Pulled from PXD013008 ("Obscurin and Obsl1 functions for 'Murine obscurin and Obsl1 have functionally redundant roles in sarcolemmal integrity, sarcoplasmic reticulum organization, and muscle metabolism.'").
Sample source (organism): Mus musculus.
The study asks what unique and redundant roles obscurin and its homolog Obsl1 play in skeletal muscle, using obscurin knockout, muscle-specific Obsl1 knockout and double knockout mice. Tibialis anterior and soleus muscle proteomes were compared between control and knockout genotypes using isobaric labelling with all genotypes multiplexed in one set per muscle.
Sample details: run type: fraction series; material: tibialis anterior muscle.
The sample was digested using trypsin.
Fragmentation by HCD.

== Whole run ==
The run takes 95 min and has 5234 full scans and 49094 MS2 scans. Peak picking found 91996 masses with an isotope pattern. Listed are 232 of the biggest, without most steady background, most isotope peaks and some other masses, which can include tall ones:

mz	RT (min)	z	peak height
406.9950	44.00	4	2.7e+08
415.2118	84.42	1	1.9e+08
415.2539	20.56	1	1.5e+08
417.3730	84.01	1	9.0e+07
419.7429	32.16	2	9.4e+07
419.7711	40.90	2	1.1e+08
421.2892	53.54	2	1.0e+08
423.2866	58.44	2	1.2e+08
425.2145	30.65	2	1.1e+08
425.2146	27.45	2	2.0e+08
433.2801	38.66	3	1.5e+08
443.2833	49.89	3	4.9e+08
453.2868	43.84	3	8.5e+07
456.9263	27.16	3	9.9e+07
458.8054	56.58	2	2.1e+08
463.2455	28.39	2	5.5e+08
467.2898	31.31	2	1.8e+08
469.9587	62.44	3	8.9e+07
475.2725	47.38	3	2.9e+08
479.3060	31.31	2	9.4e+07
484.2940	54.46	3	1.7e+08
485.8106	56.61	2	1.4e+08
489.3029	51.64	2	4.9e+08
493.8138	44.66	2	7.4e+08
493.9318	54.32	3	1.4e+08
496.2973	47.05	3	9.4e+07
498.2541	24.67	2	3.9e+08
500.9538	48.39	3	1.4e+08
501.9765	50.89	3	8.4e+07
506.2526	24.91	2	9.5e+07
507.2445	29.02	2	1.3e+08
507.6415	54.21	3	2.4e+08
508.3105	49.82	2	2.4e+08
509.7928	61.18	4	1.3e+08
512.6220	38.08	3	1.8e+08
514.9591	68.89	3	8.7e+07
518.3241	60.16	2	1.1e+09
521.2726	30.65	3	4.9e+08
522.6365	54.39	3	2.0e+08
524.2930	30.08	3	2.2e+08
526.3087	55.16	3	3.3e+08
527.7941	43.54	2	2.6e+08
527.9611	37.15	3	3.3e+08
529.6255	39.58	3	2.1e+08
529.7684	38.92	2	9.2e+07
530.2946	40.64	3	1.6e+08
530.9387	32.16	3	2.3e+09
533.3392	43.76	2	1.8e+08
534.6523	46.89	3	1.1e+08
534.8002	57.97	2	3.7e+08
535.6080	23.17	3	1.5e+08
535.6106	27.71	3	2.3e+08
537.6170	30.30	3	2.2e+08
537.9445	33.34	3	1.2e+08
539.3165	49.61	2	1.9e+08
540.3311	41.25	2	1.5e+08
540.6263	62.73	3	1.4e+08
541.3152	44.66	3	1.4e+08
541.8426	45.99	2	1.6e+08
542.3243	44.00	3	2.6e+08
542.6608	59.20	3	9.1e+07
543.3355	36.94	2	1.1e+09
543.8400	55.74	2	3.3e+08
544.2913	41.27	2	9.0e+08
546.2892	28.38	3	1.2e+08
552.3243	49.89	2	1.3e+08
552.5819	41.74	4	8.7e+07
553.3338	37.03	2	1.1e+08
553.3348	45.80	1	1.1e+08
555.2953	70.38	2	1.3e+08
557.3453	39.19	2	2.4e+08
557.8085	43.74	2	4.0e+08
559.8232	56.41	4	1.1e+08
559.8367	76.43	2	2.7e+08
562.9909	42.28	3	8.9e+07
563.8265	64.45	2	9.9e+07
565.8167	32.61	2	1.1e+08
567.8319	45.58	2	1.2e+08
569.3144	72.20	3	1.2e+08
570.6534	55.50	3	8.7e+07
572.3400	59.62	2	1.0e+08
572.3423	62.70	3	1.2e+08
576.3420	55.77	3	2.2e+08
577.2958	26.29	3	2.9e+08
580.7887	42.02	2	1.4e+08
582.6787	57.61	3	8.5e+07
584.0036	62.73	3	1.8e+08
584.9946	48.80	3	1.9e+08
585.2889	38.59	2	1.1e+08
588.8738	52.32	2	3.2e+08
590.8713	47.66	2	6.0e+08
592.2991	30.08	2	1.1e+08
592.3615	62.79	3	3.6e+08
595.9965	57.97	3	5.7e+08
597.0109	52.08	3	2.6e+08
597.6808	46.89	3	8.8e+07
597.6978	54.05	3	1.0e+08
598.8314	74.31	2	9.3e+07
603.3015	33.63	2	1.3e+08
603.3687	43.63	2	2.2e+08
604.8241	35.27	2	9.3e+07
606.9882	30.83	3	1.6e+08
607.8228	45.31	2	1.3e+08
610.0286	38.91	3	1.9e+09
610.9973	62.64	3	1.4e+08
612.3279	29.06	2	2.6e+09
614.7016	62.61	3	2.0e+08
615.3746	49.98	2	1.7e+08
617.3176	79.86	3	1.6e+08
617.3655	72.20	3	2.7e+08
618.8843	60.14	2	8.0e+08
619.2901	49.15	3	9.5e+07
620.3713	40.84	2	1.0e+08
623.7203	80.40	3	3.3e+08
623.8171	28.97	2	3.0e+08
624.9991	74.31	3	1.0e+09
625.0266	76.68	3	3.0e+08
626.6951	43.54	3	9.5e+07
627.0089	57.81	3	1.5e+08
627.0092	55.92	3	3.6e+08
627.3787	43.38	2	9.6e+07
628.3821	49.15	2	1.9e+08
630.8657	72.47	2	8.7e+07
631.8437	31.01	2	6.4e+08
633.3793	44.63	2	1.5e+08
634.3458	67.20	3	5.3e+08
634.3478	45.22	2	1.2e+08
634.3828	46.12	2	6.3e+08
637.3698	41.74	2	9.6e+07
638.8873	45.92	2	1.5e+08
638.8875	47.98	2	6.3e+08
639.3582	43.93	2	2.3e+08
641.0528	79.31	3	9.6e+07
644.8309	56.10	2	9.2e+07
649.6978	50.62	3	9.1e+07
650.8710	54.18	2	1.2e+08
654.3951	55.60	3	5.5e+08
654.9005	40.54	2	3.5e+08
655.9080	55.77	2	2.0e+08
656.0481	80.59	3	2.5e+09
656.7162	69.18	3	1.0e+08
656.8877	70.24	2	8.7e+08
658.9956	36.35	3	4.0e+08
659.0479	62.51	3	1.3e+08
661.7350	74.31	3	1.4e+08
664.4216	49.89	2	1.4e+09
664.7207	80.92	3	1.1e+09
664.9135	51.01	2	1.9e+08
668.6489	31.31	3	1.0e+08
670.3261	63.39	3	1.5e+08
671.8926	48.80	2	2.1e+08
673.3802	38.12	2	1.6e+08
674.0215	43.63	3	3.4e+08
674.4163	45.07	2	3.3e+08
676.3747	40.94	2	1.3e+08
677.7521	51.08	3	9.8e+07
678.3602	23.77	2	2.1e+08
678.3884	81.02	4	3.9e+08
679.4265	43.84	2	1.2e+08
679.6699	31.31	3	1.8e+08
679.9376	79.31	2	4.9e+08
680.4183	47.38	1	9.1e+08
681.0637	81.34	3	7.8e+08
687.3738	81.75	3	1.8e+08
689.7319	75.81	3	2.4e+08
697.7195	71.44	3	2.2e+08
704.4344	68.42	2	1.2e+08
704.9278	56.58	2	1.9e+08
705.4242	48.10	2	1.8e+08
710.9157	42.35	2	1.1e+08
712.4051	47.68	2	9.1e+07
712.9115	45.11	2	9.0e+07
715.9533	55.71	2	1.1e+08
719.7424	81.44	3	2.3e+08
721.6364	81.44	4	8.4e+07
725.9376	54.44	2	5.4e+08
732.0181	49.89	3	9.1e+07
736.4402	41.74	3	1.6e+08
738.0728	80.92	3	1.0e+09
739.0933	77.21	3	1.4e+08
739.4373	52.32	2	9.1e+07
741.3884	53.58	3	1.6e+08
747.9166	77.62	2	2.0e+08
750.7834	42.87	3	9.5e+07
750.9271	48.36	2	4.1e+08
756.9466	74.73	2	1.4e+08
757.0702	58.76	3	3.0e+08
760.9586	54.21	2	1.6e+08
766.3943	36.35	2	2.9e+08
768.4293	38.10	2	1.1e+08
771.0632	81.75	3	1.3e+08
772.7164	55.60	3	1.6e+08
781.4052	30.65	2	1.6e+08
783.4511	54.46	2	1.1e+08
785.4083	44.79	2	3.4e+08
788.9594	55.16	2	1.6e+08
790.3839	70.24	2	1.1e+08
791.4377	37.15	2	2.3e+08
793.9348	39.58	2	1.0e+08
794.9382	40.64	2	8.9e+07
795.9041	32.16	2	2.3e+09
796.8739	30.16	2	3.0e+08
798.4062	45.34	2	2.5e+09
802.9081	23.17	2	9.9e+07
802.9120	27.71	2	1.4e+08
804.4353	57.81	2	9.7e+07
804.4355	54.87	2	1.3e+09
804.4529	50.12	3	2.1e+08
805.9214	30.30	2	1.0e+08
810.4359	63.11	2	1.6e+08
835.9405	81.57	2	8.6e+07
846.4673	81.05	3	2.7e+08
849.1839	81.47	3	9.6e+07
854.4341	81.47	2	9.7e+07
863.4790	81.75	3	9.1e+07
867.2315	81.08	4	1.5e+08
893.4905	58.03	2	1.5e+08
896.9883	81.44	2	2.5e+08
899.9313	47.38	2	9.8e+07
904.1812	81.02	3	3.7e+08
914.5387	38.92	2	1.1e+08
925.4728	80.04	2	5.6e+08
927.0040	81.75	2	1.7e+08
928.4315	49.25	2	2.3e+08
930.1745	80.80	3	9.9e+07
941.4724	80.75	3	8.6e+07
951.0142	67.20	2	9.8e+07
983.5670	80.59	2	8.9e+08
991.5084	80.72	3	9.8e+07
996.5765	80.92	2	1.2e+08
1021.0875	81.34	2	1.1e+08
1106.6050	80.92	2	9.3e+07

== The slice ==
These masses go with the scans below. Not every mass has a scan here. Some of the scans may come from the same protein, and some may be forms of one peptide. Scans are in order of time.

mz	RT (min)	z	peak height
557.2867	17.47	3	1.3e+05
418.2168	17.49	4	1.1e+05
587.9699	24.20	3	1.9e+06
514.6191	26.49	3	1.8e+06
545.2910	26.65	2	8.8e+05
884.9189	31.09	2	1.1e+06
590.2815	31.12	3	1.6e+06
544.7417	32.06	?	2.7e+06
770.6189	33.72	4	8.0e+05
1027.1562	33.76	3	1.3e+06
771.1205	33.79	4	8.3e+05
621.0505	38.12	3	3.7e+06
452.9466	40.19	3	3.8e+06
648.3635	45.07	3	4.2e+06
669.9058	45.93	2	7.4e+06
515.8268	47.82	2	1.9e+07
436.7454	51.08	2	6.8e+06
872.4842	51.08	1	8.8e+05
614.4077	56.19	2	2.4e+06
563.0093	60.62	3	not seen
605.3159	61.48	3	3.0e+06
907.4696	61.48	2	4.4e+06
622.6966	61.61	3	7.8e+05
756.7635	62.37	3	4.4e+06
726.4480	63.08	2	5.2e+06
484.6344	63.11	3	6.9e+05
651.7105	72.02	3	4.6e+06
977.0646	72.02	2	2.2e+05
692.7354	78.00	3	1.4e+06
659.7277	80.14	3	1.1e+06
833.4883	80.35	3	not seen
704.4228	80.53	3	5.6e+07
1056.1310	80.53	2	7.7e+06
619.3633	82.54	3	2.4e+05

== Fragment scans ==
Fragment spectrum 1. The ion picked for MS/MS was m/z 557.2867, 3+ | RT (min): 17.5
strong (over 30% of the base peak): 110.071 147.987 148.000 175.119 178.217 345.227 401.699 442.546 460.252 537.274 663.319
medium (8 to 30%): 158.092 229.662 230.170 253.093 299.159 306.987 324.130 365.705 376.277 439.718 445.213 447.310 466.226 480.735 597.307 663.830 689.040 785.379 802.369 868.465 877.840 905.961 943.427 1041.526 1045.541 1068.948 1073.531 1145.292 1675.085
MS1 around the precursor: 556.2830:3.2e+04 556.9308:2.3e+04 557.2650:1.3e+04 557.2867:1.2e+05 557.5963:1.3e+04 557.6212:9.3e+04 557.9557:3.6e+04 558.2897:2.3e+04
Fragment matches:
y1 +R	175.12
y3 +AV	345.23
y4 +D	460.25
y5 +H	597.31
y5(2+)	299.16
y8 +SAL	868.47
b5(2+)	401.70
b6(2+) +S	445.21
b7(2+) +A	480.74
b8 +L	1073.53
b8(2+)	537.27
b10(2+) +HD	663.32
y1-17	158.09
b7-17	943.43
HD internal	253.09
HDA internal	324.13
Imm-H	110.07
whole tag	230.17
Sequences that fit: {"(tmt)-DREGDSALHDAVR": 0.99}

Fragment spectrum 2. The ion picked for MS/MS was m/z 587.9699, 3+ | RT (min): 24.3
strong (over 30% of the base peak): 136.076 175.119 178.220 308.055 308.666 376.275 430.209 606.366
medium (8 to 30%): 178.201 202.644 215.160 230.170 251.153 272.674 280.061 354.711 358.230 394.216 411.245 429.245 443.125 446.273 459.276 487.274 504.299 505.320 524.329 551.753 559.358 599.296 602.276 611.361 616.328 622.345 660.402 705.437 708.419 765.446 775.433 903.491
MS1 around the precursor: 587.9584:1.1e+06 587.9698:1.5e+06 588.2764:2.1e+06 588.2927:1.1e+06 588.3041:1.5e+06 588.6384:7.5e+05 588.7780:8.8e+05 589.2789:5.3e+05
Fragment matches:
y1 +R	175.12
y4 +TGL	446.27
y5 +I	559.36
y6 +T	660.40
y7 +D	775.43
y8 +Q	903.49
b2(2+) +(tmt)-RN(deam)	251.15
b3 +D	616.33
b3(2+)	308.67
b5(2+) +QD	430.21
b7(2+) +QD	551.75
b8(2+) +T	602.28
y4-17	429.25
b3-17	599.30
whole tag	230.17
Sequences that fit: {"(tmt)-RN(deam)DQDQDTITGLR": 0.98}

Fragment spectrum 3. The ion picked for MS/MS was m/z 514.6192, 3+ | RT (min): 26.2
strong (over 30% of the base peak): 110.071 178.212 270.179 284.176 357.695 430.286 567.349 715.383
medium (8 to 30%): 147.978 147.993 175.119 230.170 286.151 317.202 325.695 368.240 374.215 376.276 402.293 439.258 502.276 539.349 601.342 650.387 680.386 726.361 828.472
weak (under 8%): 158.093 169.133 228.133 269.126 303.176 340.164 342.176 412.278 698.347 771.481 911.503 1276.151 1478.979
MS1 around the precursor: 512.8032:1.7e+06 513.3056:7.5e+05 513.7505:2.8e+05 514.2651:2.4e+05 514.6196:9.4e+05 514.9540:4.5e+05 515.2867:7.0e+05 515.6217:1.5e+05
Fragment matches:
y1 +R	175.12
y2 +Q	303.18
y3 +A	374.22
y4 +Q	502.28
y5 +V	601.34
y6 +N	715.38
y7 +I	828.47
b1 +(tmt)-S	317.20
b2 +L	430.29
b3 +H	567.35
b3(2+)	284.18
b4(2+) +M(ox)	357.70
y1-17	158.09
y2-17	286.15
y8-64	911.50
b2-18	412.28
b4-64	650.39
a2	402.29
a3	539.35
IN internal	228.13
NVQ internal	342.18
Imm-H	110.07
whole tag	230.17
Sequences that fit: {"(tmt)-SLHM(ox)INVQAQR": 0.99}

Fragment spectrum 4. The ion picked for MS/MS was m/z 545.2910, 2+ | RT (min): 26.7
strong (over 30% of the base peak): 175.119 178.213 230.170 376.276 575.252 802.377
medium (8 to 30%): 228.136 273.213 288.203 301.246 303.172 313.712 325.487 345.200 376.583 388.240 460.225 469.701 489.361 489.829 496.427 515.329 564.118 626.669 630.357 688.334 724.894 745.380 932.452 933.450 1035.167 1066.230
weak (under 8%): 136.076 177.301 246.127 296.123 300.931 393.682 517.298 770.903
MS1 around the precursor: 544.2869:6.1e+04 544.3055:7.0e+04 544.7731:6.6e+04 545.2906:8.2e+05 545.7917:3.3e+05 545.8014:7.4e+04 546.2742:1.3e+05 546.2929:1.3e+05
Fragment matches:
y1 +R	175.12
y2 +L	288.20
y4 +LN	515.33
y5 +D	630.36
y6 +D	745.38
b1 +(tmt)-D	345.20
b2 +D	460.23
b3 +D	575.25
b4 +L	688.33
b5 +N	802.38
whole tag	230.17
Sequences that fit: {"(tmt)-DDDLNLR": 0.99}

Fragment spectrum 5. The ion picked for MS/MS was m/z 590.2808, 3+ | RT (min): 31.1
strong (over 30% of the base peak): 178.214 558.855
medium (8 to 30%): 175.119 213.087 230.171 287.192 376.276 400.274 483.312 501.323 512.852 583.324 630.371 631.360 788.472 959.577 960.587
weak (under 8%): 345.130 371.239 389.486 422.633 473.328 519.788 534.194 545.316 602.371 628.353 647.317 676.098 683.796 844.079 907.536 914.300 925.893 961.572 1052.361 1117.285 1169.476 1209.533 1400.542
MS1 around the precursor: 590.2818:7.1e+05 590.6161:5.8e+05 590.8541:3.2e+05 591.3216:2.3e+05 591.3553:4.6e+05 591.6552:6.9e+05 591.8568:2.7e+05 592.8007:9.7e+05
Fragment matches:
y1 +R	175.12
y5	647.32
b1 +(tmt)-G	287.19
b2 +L	400.27
b3 +T	501.32
b4 +E	630.37
y3-64	371.24
y5-64	583.32
b3-18	483.31
a3	473.33
a4	602.37
whole tag	230.17
Sequences that fit: {"(tmt)-GLTEM(ox)EDTPDM(ox)LR": 0.99}

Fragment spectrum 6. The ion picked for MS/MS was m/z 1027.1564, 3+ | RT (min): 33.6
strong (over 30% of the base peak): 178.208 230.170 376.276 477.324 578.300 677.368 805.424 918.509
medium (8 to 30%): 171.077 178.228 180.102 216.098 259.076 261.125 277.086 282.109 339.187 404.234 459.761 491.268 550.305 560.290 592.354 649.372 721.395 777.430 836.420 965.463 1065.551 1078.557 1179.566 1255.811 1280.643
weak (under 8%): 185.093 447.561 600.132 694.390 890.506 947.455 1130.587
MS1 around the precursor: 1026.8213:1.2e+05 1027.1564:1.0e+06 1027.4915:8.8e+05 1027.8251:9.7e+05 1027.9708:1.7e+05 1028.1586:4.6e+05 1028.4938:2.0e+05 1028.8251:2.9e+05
Fragment matches:
y1 +K(tmt)	376.28
y2 +T	477.32
y3 +D	592.35
y4 +E	721.40
y5 +D	836.42
y6 +E	965.46
y7 +I	1078.56
y9 +TT	1280.64
b2 +(tmt)-SS	404.23
b3 +S	491.27
b4 +S	578.30
b5 +V	677.37
b6 +Q	805.42
b7 +L	918.51
b8 +M(ox)	1065.55
y6-18	947.46
b4-18	560.29
b9-64	1130.59
a4	550.31
a5	649.37
a6	777.43
TN internal	216.10
M(ox)E-18 internal	259.08
LM(ox) internal	261.13
M(ox)E internal	277.09
whole tag	230.17
Sequences that fit: {"(tmt)-SSSSVQLM(ox)ESSESTNTTIEDEDTK(tmt)": 0.99}

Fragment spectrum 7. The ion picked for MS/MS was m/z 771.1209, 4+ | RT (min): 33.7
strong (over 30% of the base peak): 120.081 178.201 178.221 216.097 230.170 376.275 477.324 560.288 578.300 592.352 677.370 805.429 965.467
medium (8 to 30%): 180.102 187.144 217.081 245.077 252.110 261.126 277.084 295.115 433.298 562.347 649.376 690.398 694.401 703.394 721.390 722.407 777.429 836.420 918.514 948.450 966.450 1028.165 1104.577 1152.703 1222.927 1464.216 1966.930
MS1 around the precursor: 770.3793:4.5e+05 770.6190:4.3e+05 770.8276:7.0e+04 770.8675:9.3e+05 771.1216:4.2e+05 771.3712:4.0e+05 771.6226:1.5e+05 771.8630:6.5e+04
Fragment matches:
y1 +K(tmt)	376.28
y2 +T	477.32
y3 +D	592.35
y4 +E	721.39
y5 +D	836.42
y6 +E	965.47
b4	578.30
b5 +V	677.37
b6 +Q	805.43
b7 +L	918.51
y4-18	703.39
y6-17	948.45
b4-18	560.29
a5	649.38
a6	777.43
TN internal	216.10
ES internal	217.08
ED internal	245.08
LM(ox) internal	261.13
M(ox)E internal	277.08
whole tag	230.17
Sequences that fit: {"(tmt)-SSSSVQLM(ox)ESSESTNTTIEDEDTK(tmt) via the M+2 peak": 0.90}

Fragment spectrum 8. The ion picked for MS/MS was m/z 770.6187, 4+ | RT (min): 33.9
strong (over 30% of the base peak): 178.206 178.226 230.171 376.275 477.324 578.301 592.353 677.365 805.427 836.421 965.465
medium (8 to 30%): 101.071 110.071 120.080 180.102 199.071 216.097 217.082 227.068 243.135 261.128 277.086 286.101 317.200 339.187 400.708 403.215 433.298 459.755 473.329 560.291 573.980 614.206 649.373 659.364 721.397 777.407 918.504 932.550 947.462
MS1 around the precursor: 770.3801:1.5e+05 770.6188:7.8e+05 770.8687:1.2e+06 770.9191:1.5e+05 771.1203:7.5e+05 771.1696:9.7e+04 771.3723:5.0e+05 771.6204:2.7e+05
Same neutral mass as scan 6, in a different charge state and at about the same time. Recurring here: that scan's b6, b7, y1, y2, y3, y4, y5 and y6.
Fragment matches:
y1 +K(tmt)	376.28
y2 +T	477.32
y3 +D	592.35
y4 +E	721.40
y5 +D	836.42
y6 +E	965.47
b1 +(tmt)-S	317.20
b4 +SSS	578.30
b5 +V	677.37
b6 +Q	805.43
b7 +L	918.50
y6-18	947.46
b4-18	560.29
b5-18	659.36
a5	649.37
ES-18 internal	199.07
TN internal	216.10
ES internal	217.08
IE internal	243.14
LM(ox) internal	261.13
M(ox)E internal	277.09
Imm-Q	101.07
whole tag	230.17
Sequences that fit: {"(tmt)-SSSSVQLM(ox)ESSESTNTTIEDEDTK(tmt)": 0.90}

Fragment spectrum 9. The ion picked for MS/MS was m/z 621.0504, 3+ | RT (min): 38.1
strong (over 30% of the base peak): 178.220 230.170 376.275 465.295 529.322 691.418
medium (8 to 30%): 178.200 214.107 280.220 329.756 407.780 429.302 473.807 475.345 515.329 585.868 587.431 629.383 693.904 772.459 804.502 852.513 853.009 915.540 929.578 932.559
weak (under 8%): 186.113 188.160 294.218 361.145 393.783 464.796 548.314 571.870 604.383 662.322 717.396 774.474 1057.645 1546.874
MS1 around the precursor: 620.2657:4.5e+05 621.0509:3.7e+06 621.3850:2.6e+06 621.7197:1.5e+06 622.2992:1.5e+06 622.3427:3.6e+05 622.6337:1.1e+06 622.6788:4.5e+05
Fragment matches:
y1 +K(tmt)	376.28
y2 +V	475.35
y3 +E	604.38
y4 +S	691.42
y5 +L	804.50
y6 +Q	932.56
b1 +(tmt)-K(tmt)	587.43
b1(2+)	294.22
b3(2+) +VQ	407.78
b4 +D	929.58
b4(2+)	465.30
b5 +Q	1057.65
b5(2+)	529.32
b6(2+) +L	585.87
b7(2+) +S	629.38
b8(2+) +E	693.90
y6-17	915.54
whole tag	230.17
Sequences that fit: {"(tmt)-K(tmt)VQDQLSEVK(tmt)": 0.99}

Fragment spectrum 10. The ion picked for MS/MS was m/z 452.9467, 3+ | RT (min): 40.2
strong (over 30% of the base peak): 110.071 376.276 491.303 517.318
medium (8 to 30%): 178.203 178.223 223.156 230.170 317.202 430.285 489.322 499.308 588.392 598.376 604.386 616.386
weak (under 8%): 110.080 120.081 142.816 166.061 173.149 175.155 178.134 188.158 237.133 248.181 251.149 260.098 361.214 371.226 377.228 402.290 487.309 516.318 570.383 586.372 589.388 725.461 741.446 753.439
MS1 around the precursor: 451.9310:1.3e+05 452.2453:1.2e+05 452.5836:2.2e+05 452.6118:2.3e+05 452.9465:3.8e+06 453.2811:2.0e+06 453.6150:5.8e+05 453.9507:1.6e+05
Fragment matches:
y1 +K(tmt)	376.28
y2 +D	491.30
y3 +I	604.39
y4 +H	741.45
y4(2+)	371.23
b1 +(tmt)-S	317.20
b2 +L	430.29
b3 +S	517.32
b4 +V	616.39
b5 +H	753.44
b5(2+)	377.23
y3-18	586.37
b3-18	499.31
b4-18	598.38
a2	402.29
a3	489.32
a4	588.39
HI-28 internal	223.16
VH internal	237.13
HI internal	251.15
Imm-H	110.07
whole tag	230.17
Sequences that fit: {"(tmt)-SLSVHIDK(tmt)": 0.99}

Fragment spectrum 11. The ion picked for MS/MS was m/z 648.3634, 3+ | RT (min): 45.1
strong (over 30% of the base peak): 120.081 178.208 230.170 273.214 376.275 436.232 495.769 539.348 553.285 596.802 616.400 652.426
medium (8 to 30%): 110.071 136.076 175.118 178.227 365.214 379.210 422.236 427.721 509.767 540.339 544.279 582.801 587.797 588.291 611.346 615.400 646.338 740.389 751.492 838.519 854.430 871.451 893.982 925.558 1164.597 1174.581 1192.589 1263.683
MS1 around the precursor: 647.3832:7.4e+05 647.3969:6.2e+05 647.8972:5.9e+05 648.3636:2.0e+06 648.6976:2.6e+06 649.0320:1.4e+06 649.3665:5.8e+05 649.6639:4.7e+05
Fragment matches:
y1 +K(tmt)	376.28
y2 +Y	539.35
y3 +L	652.43
y4 +V	751.49
y5 +S	838.52
y6 +S	925.56
b4(2+)	379.21
b5 +N	871.45
b5(2+)	436.23
b6(2+) +F	509.77
b7(2+) +S	553.29
b8 +S	1192.59
b8(2+)	596.80
b9(2+) +V	646.34
b3-17	611.35
b4-17	740.39
b5-17	854.43
b5-17(2+)	427.72
b7-18(2+)	544.28
b8-18	1174.58
b8-18(2+)	587.80
b8-17(2+)	588.29
a8	1164.60
Imm-F	120.08
Imm-Y	136.08
whole tag	230.17
Sequences that fit: {"(tmt)-RNQENFSSVLYK(tmt)": 0.99}

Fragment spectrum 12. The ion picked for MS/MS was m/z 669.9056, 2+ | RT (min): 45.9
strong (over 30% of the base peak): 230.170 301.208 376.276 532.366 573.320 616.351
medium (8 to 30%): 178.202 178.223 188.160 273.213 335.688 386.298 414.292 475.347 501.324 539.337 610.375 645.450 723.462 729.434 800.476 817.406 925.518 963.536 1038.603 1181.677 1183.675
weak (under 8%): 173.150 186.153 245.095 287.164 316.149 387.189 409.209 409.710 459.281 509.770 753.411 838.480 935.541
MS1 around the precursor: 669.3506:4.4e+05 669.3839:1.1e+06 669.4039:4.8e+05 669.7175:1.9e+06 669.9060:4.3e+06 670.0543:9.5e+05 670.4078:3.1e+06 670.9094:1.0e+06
Fragment matches:
y1 +K(tmt)	376.28
y2 +Y	539.34
y3 +A	610.38
y4 +I	723.46
y5 +D	838.48
y6 +S	925.52
y7 +L	1038.60
b1 +(tmt)-A	301.21
b2 +L	414.29
b3 +S	501.32
b4 +D	616.35
b5 +I	729.43
b6 +A	800.48
b7 +Y	963.54
a1	273.21
a2	386.30
a7	935.54
LSD internal	316.15
SDIA internal	387.19
whole tag	230.17
Sequences that fit: {"(tmt)-ALSDIAYK(tmt)": 0.99}
Further peaks fit a co-eluting peptide: (tmt)-TQNPM(ox)VTGTSVLGVK(tmt) [z=3] - y2 475.35, y3 532.37, b3 573.32, y4 645.45, b5 817.41

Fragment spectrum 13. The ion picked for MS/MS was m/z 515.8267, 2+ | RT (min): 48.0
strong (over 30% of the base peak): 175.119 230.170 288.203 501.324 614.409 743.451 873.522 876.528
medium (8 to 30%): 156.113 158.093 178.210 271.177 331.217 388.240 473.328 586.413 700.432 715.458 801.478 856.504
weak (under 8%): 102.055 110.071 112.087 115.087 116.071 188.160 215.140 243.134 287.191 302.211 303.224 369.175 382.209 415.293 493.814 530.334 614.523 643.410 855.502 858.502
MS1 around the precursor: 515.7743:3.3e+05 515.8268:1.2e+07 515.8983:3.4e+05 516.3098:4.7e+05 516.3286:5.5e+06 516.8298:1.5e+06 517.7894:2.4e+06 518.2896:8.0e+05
Fragment matches:
y1 +R	175.12
y2 +L	288.20
y4 +LE	530.33
y5 +L	643.41
y6 +G	700.43
b1 +(tmt)-T	331.22
b2 +G	388.24
b3 +L	501.32
b4 +L	614.41
b5 +E	743.45
y1-17	158.09
y2-17	271.18
a1	303.22
a3	473.33
a4	586.41
a5	715.46
LE-28 internal	215.14
LE internal	243.13
Imm-E	102.06
Imm-R-17	112.09
whole tag	230.17
Sequences that fit: {"(tmt)-TGLLELR": 0.99}

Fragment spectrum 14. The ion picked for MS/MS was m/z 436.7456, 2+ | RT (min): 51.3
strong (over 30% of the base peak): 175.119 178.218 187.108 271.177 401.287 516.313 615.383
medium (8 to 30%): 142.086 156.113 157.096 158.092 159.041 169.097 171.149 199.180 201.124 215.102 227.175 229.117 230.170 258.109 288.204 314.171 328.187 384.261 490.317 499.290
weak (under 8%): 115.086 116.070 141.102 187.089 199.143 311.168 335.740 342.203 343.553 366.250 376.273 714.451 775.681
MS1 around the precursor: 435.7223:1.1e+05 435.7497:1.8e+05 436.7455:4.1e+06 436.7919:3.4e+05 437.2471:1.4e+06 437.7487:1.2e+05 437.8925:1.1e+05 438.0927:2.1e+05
Fragment matches:
y1 +R	175.12
y2 +L	288.20
y4 +EV	516.31
y5 +V	615.38
b3 +(ac)-ASG	258.11
y1-17	158.09
y2-17	271.18
y4-17	499.29
GV internal	157.10
VE-28 internal	201.12
VE internal	229.12
VEV internal	328.19
EVL internal	342.20
Sequences that fit: {"(ac)-ASGVEVLR": 0.95}

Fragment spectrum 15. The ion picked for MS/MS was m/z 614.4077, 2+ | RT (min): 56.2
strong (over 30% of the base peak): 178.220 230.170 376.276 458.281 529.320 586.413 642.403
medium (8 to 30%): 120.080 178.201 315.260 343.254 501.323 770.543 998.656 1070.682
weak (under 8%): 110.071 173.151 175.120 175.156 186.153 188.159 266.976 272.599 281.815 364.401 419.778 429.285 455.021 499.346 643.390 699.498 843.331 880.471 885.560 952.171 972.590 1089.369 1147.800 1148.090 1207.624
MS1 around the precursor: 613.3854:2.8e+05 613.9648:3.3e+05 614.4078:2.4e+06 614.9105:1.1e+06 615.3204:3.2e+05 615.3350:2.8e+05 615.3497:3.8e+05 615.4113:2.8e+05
Fragment matches:
y1 +K(tmt)	376.28
y3 +PI	586.41
y4 +I	699.50
y6 +DA	885.56
b1 +(tmt)-I	343.25
b2 +D	458.28
b3 +A	529.32
b4 +I	642.40
a1	315.26
a3	501.32
whole tag	230.17
Sequences that fit: {"(tmt)-IDAIPIK(tmt)": 0.50, "(tmt)-LDAIPIK(tmt)": 0.50}
The sequence fits with Ile and with Leu.

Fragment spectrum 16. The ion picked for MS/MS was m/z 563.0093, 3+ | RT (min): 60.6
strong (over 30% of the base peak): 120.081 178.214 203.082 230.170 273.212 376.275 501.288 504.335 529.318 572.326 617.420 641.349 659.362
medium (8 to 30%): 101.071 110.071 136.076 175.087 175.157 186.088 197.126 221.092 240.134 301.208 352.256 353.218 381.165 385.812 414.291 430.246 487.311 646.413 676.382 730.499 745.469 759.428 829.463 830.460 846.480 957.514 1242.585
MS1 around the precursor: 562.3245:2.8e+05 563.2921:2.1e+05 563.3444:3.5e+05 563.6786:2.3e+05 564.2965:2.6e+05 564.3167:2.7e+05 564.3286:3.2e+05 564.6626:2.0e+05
Fragment matches:
y1 +K(tmt)	376.28
y2 +Q	504.34
y3 +L	617.42
y4 +I	730.50
b2 +(tmt)-EA	430.25
b3 +A	501.29
b4 +A	572.33
b5 +S	659.36
b7 +LG	829.46
b8 +Q	957.51
y2-17	487.31
b5-18	641.35
Imm-Q	101.07
whole tag	230.17
Sequences that fit: {"(tmt)-EAAASLGQILQK(tmt)": 0.98}

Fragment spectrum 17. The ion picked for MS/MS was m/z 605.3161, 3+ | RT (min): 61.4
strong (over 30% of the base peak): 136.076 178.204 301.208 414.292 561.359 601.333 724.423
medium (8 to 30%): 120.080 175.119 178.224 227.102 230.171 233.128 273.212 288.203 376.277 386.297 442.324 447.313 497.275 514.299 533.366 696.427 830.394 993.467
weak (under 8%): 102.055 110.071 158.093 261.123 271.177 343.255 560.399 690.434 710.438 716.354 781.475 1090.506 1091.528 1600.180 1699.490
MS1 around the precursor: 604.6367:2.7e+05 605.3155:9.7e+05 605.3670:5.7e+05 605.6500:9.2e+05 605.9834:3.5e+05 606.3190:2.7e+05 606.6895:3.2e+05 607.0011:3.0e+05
Fragment matches:
y1 +R	175.12
y2 +L	288.20
y4 +PE	514.30
y5 +S	601.33
y6 +D	716.35
y7 +N	830.39
y8 +Y	993.47
y9 +P	1090.51
b1 +(tmt)-A	301.21
b2 +L	414.29
b3 +F	561.36
b4 +Y	724.42
y1-17	158.09
y2-17	271.18
y4-17	497.28
a1	273.21
a2	386.30
a3	533.37
a4	696.43
PE internal	227.10
YP-28 internal	233.13
YP internal	261.12
Imm-E	102.06
Imm-F	120.08
Imm-Y	136.08
whole tag	230.17
Sequences that fit: {"(tmt)-ALFYPYNDSPELR": 0.99}

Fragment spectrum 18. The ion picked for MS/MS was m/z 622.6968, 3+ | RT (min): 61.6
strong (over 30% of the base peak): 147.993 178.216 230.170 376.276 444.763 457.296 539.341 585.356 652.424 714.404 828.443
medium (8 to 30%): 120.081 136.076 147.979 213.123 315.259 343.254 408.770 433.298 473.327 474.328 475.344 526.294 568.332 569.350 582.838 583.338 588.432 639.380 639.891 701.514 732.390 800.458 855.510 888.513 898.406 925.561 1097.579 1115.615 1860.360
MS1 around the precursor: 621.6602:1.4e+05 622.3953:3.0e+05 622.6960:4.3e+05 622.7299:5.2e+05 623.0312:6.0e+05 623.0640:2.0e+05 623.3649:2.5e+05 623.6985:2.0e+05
Fragment matches:
y1 +K(tmt)	376.28
y2 +Y	539.34
y3 +L	652.42
y6 +SSV	925.56
b1 +(tmt)-L	343.25
b2 +N	457.30
b3 +Q	585.36
b4 +E	714.40
b5 +N	828.44
b3-17	568.33
b8-18	1097.58
a1	315.26
Imm-Y	136.08
whole tag	230.17
Sequences that fit: {"(tmt)-LNQENLSSVLYK(tmt)": 0.99}

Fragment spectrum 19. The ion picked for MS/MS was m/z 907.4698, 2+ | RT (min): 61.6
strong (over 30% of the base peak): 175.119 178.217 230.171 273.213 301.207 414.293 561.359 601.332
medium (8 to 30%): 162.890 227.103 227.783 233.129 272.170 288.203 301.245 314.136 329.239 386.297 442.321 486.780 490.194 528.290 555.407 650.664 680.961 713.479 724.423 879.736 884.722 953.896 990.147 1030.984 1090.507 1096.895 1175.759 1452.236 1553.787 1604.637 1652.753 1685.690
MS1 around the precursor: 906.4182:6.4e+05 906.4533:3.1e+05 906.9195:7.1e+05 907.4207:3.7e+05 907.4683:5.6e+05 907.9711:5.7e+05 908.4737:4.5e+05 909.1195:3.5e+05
The same neutral mass as scan 17, in a different charge state and at about the same time. The peaks in common include that scan's b1, b2, b3, b4, y1, y2, y5 and y9.
Fragment matches:
y1 +R	175.12
y2 +L	288.20
y5 +SPE	601.33
y9	1090.51
b1 +(tmt)-A	301.21
b2 +L	414.29
b3 +F	561.36
b4 +Y	724.42
a1	273.21
a2	386.30
SPE internal	314.14
PYND internal	490.19
whole tag	230.17
Sequences that fit: {"(tmt)-ALFYPYNDSPELR": 0.99}

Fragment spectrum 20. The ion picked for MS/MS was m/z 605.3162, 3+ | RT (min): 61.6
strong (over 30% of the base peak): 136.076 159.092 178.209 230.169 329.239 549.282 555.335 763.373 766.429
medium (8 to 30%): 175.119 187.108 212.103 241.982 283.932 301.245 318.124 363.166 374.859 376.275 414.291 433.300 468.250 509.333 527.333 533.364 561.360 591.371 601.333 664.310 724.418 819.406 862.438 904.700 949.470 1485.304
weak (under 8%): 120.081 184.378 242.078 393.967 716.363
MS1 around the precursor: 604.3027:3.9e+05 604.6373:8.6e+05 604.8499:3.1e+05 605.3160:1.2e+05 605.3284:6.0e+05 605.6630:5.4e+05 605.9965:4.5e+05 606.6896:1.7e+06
The same precursor as scan 17 and at about the same time. Shared peaks include that scan's b2, b3, b4, y1, y5 and y6.
Fragment matches:
y1 +R	175.12
y5	601.33
y6 +D	716.36
b2 +(tmt)-AL	414.29
b3 +F	561.36
b4 +Y	724.42
a3	533.36
Imm-F	120.08
Imm-Y	136.08
whole tag	230.17
Sequences that fit: {"(tmt)-ALFYPYNDSPELR": 0.99}

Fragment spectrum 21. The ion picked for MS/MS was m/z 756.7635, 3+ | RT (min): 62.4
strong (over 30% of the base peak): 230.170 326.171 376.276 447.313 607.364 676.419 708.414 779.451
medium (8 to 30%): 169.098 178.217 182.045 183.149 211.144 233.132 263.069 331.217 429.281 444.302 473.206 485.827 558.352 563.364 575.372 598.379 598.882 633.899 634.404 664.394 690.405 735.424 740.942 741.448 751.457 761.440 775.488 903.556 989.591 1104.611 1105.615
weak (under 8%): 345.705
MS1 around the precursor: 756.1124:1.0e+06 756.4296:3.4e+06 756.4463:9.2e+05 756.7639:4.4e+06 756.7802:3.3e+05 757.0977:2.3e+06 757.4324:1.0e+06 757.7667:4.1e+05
Fragment matches:
y1 +K(tmt)	376.28
y2 +A	447.31
y3 +Q	575.37
y4 +T	676.42
y5 +V	775.49
b1 +(tmt)-T	331.22
b2 +I	444.30
b3 +Y	607.36
b4 +T	708.41
b5 +A	779.45
b7 +PL	989.59
b8 +D	1104.61
b4-18	690.41
b5-18	761.44
a5	751.46
AP internal	169.10
PL-28 internal	183.15
PL internal	211.14
DM(ox) internal	263.07
PLD internal	326.17
PLDM(ox) internal	473.21
whole tag	230.17
b8 M+1	1105.62
Sequences that fit: {"(tmt)-TIYTAPLDM(ox)IQVTQAK(tmt) via the M+1 peak": 0.99}

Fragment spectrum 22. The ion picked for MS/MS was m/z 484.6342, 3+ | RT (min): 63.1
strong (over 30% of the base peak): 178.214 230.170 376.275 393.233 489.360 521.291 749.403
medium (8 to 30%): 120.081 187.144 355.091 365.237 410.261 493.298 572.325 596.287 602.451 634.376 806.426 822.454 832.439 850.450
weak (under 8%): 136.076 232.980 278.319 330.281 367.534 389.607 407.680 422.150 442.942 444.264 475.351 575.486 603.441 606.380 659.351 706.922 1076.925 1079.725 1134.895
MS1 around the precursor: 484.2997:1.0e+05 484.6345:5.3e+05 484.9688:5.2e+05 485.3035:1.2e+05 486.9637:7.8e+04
Fragment matches:
y1 +K(tmt)	376.28
y2 +L	489.36
b1 +(tmt)-Y	393.23
b2 +Q	521.29
b3 +L	634.38
b4 +D	749.40
b5 +T	850.45
b5-18	832.44
a1	365.24
a2	493.30
a3	606.38
a5	822.45
Imm-Y	136.08
whole tag	230.17
Sequences that fit: {"(tmt)-YQLDTLLK(tmt)": 0.99}

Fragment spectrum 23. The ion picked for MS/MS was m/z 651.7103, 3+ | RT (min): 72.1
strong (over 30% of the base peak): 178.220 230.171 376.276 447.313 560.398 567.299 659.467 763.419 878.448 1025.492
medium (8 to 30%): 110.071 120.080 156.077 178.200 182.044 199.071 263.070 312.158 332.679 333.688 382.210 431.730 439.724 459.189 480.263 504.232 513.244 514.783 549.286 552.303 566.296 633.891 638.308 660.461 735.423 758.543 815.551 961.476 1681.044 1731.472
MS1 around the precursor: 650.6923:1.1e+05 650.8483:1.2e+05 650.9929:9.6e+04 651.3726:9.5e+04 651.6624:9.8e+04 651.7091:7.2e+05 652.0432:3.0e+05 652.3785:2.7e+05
Fragment matches:
y1 +K(tmt)	376.28
y2 +A	447.31
y3 +L	560.40
y4 +V	659.47
y5 +V	758.54
y6 +G	815.55
b2 +(tmt)-YS	480.26
b3 +S	567.30
b5 +PV	763.42
b6 +D	878.45
b7 +M(ox)	1025.49
b3-18	549.29
a5	735.42
DM(ox) internal	263.07
PVD internal	312.16
PVDM(ox) internal	459.19
whole tag	230.17
Sequences that fit: {"(tmt)-YSSPVDM(ox)LGVVLAK(tmt)": 0.99}

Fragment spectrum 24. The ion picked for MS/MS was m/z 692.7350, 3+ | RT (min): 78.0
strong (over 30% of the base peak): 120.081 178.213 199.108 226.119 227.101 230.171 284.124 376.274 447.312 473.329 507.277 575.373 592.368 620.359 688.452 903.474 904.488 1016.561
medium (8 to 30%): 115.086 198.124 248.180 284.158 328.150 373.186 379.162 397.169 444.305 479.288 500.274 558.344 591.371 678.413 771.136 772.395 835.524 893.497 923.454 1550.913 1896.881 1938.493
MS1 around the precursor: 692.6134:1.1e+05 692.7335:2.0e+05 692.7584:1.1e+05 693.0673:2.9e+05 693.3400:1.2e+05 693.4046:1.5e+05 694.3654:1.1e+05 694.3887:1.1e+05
Fragment matches:
y1 +K(tmt)	376.27
y2 +A	447.31
y3 +Q	575.37
y4 +I	688.45
y5 +F	835.52
b2 +(tmt)-YN	507.28
b3 +L	620.36
b6 +PAD	903.47
b7 +L	1016.56
y3-17	558.34
a2	479.29
a3	592.37
PQ-28 internal	198.12
PQ internal	226.12
PAD internal	284.12
PQF internal	373.19
Imm-F	120.08
whole tag	230.17
Sequences that fit: {"(tmt)-YNLPADLPQFIQAK(tmt)": 0.99}

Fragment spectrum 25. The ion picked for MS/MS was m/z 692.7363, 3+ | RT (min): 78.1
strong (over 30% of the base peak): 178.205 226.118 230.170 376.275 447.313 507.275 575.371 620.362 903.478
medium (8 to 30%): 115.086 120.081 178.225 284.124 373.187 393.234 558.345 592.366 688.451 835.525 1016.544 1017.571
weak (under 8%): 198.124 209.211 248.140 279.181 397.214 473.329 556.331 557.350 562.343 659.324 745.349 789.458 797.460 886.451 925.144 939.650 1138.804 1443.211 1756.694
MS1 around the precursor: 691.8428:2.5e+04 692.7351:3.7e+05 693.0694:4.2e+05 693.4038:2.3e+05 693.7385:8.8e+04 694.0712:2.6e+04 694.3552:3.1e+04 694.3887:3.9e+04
The same precursor as scan 24 and at about the same time. Recurring here: scan 24's b2, b3, b6, y1, y2, y3, y4 and y5.
Fragment matches:
y1 +K(tmt)	376.28
y2 +A	447.31
y3 +Q	575.37
y4 +I	688.45
y5 +F	835.53
b1 +(tmt)-Y	393.23
b2 +N	507.28
b3 +L	620.36
b6 +PAD	903.48
y3-17	558.35
b6-17	886.45
a3	592.37
PQ-28 internal	198.12
PQ internal	226.12
PAD internal	284.12
PQF internal	373.19
Imm-F	120.08
whole tag	230.17
Sequences that fit: {"(tmt)-YNLPADLPQFIQAK(tmt)": 0.99}

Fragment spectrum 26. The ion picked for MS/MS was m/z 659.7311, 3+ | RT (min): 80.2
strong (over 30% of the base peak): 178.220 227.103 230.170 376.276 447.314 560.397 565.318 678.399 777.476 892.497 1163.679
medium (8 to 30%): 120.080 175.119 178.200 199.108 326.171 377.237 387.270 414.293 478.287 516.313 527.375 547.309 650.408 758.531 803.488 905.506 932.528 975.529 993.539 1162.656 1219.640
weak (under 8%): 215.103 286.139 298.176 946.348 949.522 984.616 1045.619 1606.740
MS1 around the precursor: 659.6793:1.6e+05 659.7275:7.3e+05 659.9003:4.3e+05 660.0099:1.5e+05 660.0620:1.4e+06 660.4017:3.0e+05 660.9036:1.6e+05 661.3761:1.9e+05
Fragment matches:
y1 +K(tmt)	376.28
y2 +A	447.31
y3 +L	560.40
y5 +VV	758.53
y7 +PE	984.62
b1 +(tmt)-F	377.24
b2 +T	478.29
b3 +S	565.32
b4 +I	678.40
b5 +V	777.48
b6 +D	892.50
b7 +T	993.54
b9 +PE	1219.64
b3-18	547.31
b7-18	975.53
a4	650.41
TP internal	199.11
VD internal	215.10
PE internal	227.10
PEV internal	326.17
Imm-F	120.08
whole tag	230.17
Sequences that fit: {"(tmt)-FTSIVDTPEVVLAK(tmt)": 0.90}

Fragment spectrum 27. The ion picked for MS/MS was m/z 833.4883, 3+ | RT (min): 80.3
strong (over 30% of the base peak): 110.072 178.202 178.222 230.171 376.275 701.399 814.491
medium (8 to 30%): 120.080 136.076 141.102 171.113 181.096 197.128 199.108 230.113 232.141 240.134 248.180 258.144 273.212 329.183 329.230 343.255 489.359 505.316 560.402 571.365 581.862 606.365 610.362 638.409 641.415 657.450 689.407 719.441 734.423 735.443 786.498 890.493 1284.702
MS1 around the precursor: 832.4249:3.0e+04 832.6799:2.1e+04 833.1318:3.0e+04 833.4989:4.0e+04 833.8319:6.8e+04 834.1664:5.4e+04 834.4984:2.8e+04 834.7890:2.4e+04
Fragment matches:
y1 +K(tmt)	376.28
y2 +E	505.32
y3 +T	606.37
y4 +L	719.44
b1 +(tmt)-L	343.26
b4 +TEQ	701.40
b5 +L	814.49
b11	1284.70
GTA internal	230.11
whole tag	230.17
Sequences that fit: {"(tmt)-LTEQLPSGGTAPTLALLTEK(tmt)": 0.90}

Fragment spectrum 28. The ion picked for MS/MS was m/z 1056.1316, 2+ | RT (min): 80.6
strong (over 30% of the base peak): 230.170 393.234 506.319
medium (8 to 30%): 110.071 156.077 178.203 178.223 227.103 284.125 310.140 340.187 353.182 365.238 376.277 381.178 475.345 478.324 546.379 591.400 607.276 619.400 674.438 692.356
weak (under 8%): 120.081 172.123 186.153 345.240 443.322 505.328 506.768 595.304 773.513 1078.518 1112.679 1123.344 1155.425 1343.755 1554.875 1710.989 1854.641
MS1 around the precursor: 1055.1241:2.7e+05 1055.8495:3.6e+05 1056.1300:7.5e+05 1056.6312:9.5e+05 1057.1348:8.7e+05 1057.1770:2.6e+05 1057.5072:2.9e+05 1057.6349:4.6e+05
Fragment matches:
y1 +K(tmt)	376.28
y2 +V	475.35
y3 +A	546.38
y4 +Q	674.44
y5 +V	773.51
y8 +PEL	1112.68
b1 +(tmt)-Y	393.23
b2 +L	506.32
b3 +L	619.40
a1	365.24
a2	478.32
a3	591.40
PE internal	227.10
PDA internal	284.13
PPD internal	310.14
PEL internal	340.19
PPDA internal	381.18
PPDAPE internal	607.28
whole tag	230.17
Sequences that fit: {"(tmt)-YLLPPDAPELVQAVK(tmt)": 0.99}

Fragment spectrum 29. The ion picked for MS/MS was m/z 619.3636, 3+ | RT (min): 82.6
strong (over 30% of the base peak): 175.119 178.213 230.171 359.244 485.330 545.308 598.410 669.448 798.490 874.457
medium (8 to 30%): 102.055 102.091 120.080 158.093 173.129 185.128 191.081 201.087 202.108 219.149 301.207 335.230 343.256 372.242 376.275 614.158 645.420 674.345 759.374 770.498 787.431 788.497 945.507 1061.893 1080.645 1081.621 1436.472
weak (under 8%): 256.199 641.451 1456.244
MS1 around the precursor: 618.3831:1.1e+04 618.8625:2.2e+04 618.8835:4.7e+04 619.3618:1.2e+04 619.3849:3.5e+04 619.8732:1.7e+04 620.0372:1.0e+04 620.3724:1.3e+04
Fragment matches:
y1 +R	175.12
y3 +AL	359.24
y5 +AD	545.31
y6 +E	674.35
y7 +L	787.43
y8 +S	874.46
y9 +A	945.51
b1 +(tmt)-A	301.21
b2 +A	372.24
b3 +L	485.33
b4 +L	598.41
b5 +A	669.45
b6 +E	798.49
y1-17	158.09
a5	641.45
a6	770.50
AL internal	185.13
AE internal	201.09
Imm-E	102.06
whole tag	230.17
Sequences that fit: {"(tmt)-AALLAELASLEADALR": 0.99}

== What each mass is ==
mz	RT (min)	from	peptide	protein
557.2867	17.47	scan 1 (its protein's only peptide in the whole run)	(tmt)-DREGDSALHDAVR	Ankrd2 (rests on one peptide)
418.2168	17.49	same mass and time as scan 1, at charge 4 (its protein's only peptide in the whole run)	(tmt)-DREGDSALHDAVR	Ankrd2 (rests on one peptide)
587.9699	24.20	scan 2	(tmt)-RN(deam)DQDQDTITGLR	Neb
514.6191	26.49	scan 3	(tmt)-SLHM(ox)INVQAQR	Neb
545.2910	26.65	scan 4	(tmt)-DDDLNLR	Col6a2
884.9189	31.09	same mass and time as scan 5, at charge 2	(tmt)-GLTEM(ox)EDTPDM(ox)LR	Neb
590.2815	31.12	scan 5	(tmt)-GLTEM(ox)EDTPDM(ox)LR	Neb
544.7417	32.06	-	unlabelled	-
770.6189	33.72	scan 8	(tmt)-SSSSVQLM(ox)ESSESTNTTIEDEDTK(tmt)	a variant or close relative of Camk2a
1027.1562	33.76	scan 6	(tmt)-SSSSVQLM(ox)ESSESTNTTIEDEDTK(tmt)	a variant or close relative of Camk2a
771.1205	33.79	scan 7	(tmt)-SSSSVQLM(ox)ESSESTNTTIEDEDTK(tmt) via the M+2 peak	a variant or close relative of Camk2a
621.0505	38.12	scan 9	(tmt)-K(tmt)VQDQLSEVK(tmt)	Neb
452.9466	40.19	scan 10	(tmt)-SLSVHIDK(tmt)	Snta1
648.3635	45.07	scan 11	(tmt)-RNQENFSSVLYK(tmt)	Neb
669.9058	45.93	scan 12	(tmt)-ALSDIAYK(tmt)	Neb
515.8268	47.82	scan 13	(tmt)-TGLLELR	Snta1
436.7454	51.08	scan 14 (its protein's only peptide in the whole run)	(ac)-ASGVEVLR	Zbtb12 (rests on one peptide)
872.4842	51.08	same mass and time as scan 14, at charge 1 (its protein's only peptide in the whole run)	(ac)-ASGVEVLR	Zbtb12 (rests on one peptide)
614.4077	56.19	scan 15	(tmt)-IDAIPIK(tmt) (I or L uncertain)	Neb
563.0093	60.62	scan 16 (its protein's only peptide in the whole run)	(tmt)-EAAASLGQILQK(tmt)	Sun2 (rests on one peptide)
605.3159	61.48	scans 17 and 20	(tmt)-ALFYPYNDSPELR	Neb
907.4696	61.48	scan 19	(tmt)-ALFYPYNDSPELR	Neb
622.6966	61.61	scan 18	(tmt)-LNQENLSSVLYK(tmt)	Neb
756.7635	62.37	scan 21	(tmt)-TIYTAPLDM(ox)IQVTQAK(tmt) via the M+1 peak	Neb
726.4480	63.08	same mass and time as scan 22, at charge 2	(tmt)-YQLDTLLK(tmt)	Neb
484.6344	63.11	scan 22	(tmt)-YQLDTLLK(tmt)	Neb
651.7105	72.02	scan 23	(tmt)-YSSPVDM(ox)LGVVLAK(tmt)	Neb
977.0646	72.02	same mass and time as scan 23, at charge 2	(tmt)-YSSPVDM(ox)LGVVLAK(tmt)	Neb
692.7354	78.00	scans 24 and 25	(tmt)-YNLPADLPQFIQAK(tmt)	Neb
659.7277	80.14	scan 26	(tmt)-FTSIVDTPEVVLAK(tmt)	Neb
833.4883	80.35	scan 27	(tmt)-LTEQLPSGGTAPTLALLTEK(tmt)	Snta1
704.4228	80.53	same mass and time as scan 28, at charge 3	(tmt)-YLLPPDAPELVQAVK(tmt)	Neb
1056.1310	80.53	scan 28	(tmt)-YLLPPDAPELVQAVK(tmt)	Neb
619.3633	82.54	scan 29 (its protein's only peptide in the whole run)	(tmt)-AALLAELASLEADALR	Uap1l1 (rests on one peptide)

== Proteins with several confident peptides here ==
- Scans 2, 3, 5, 9, 11, 12, 15, 17, 18, 19, 20, 21, 22, 23, 24, 25, 26 and 28: 15 peptides of Nebulin (Neb, A0A571BF58). These scans cover residues 122-131, 178-192, 211-223, 231-238, 650-657, 886-901, 1023-1036, 1063-1069, 2595-2608, 4152-4165, 6745-6757, 6996-7007, 7120-7131, 7339-7351 and 7374-7384 of its 7523 residues.
- Scans 10, 13 and 27: 3 peptides of Alpha-1-syntrophin (Snta1, Q61234). These scans cover residues 10-16, 294-313 and 420-427 of its 503 residues.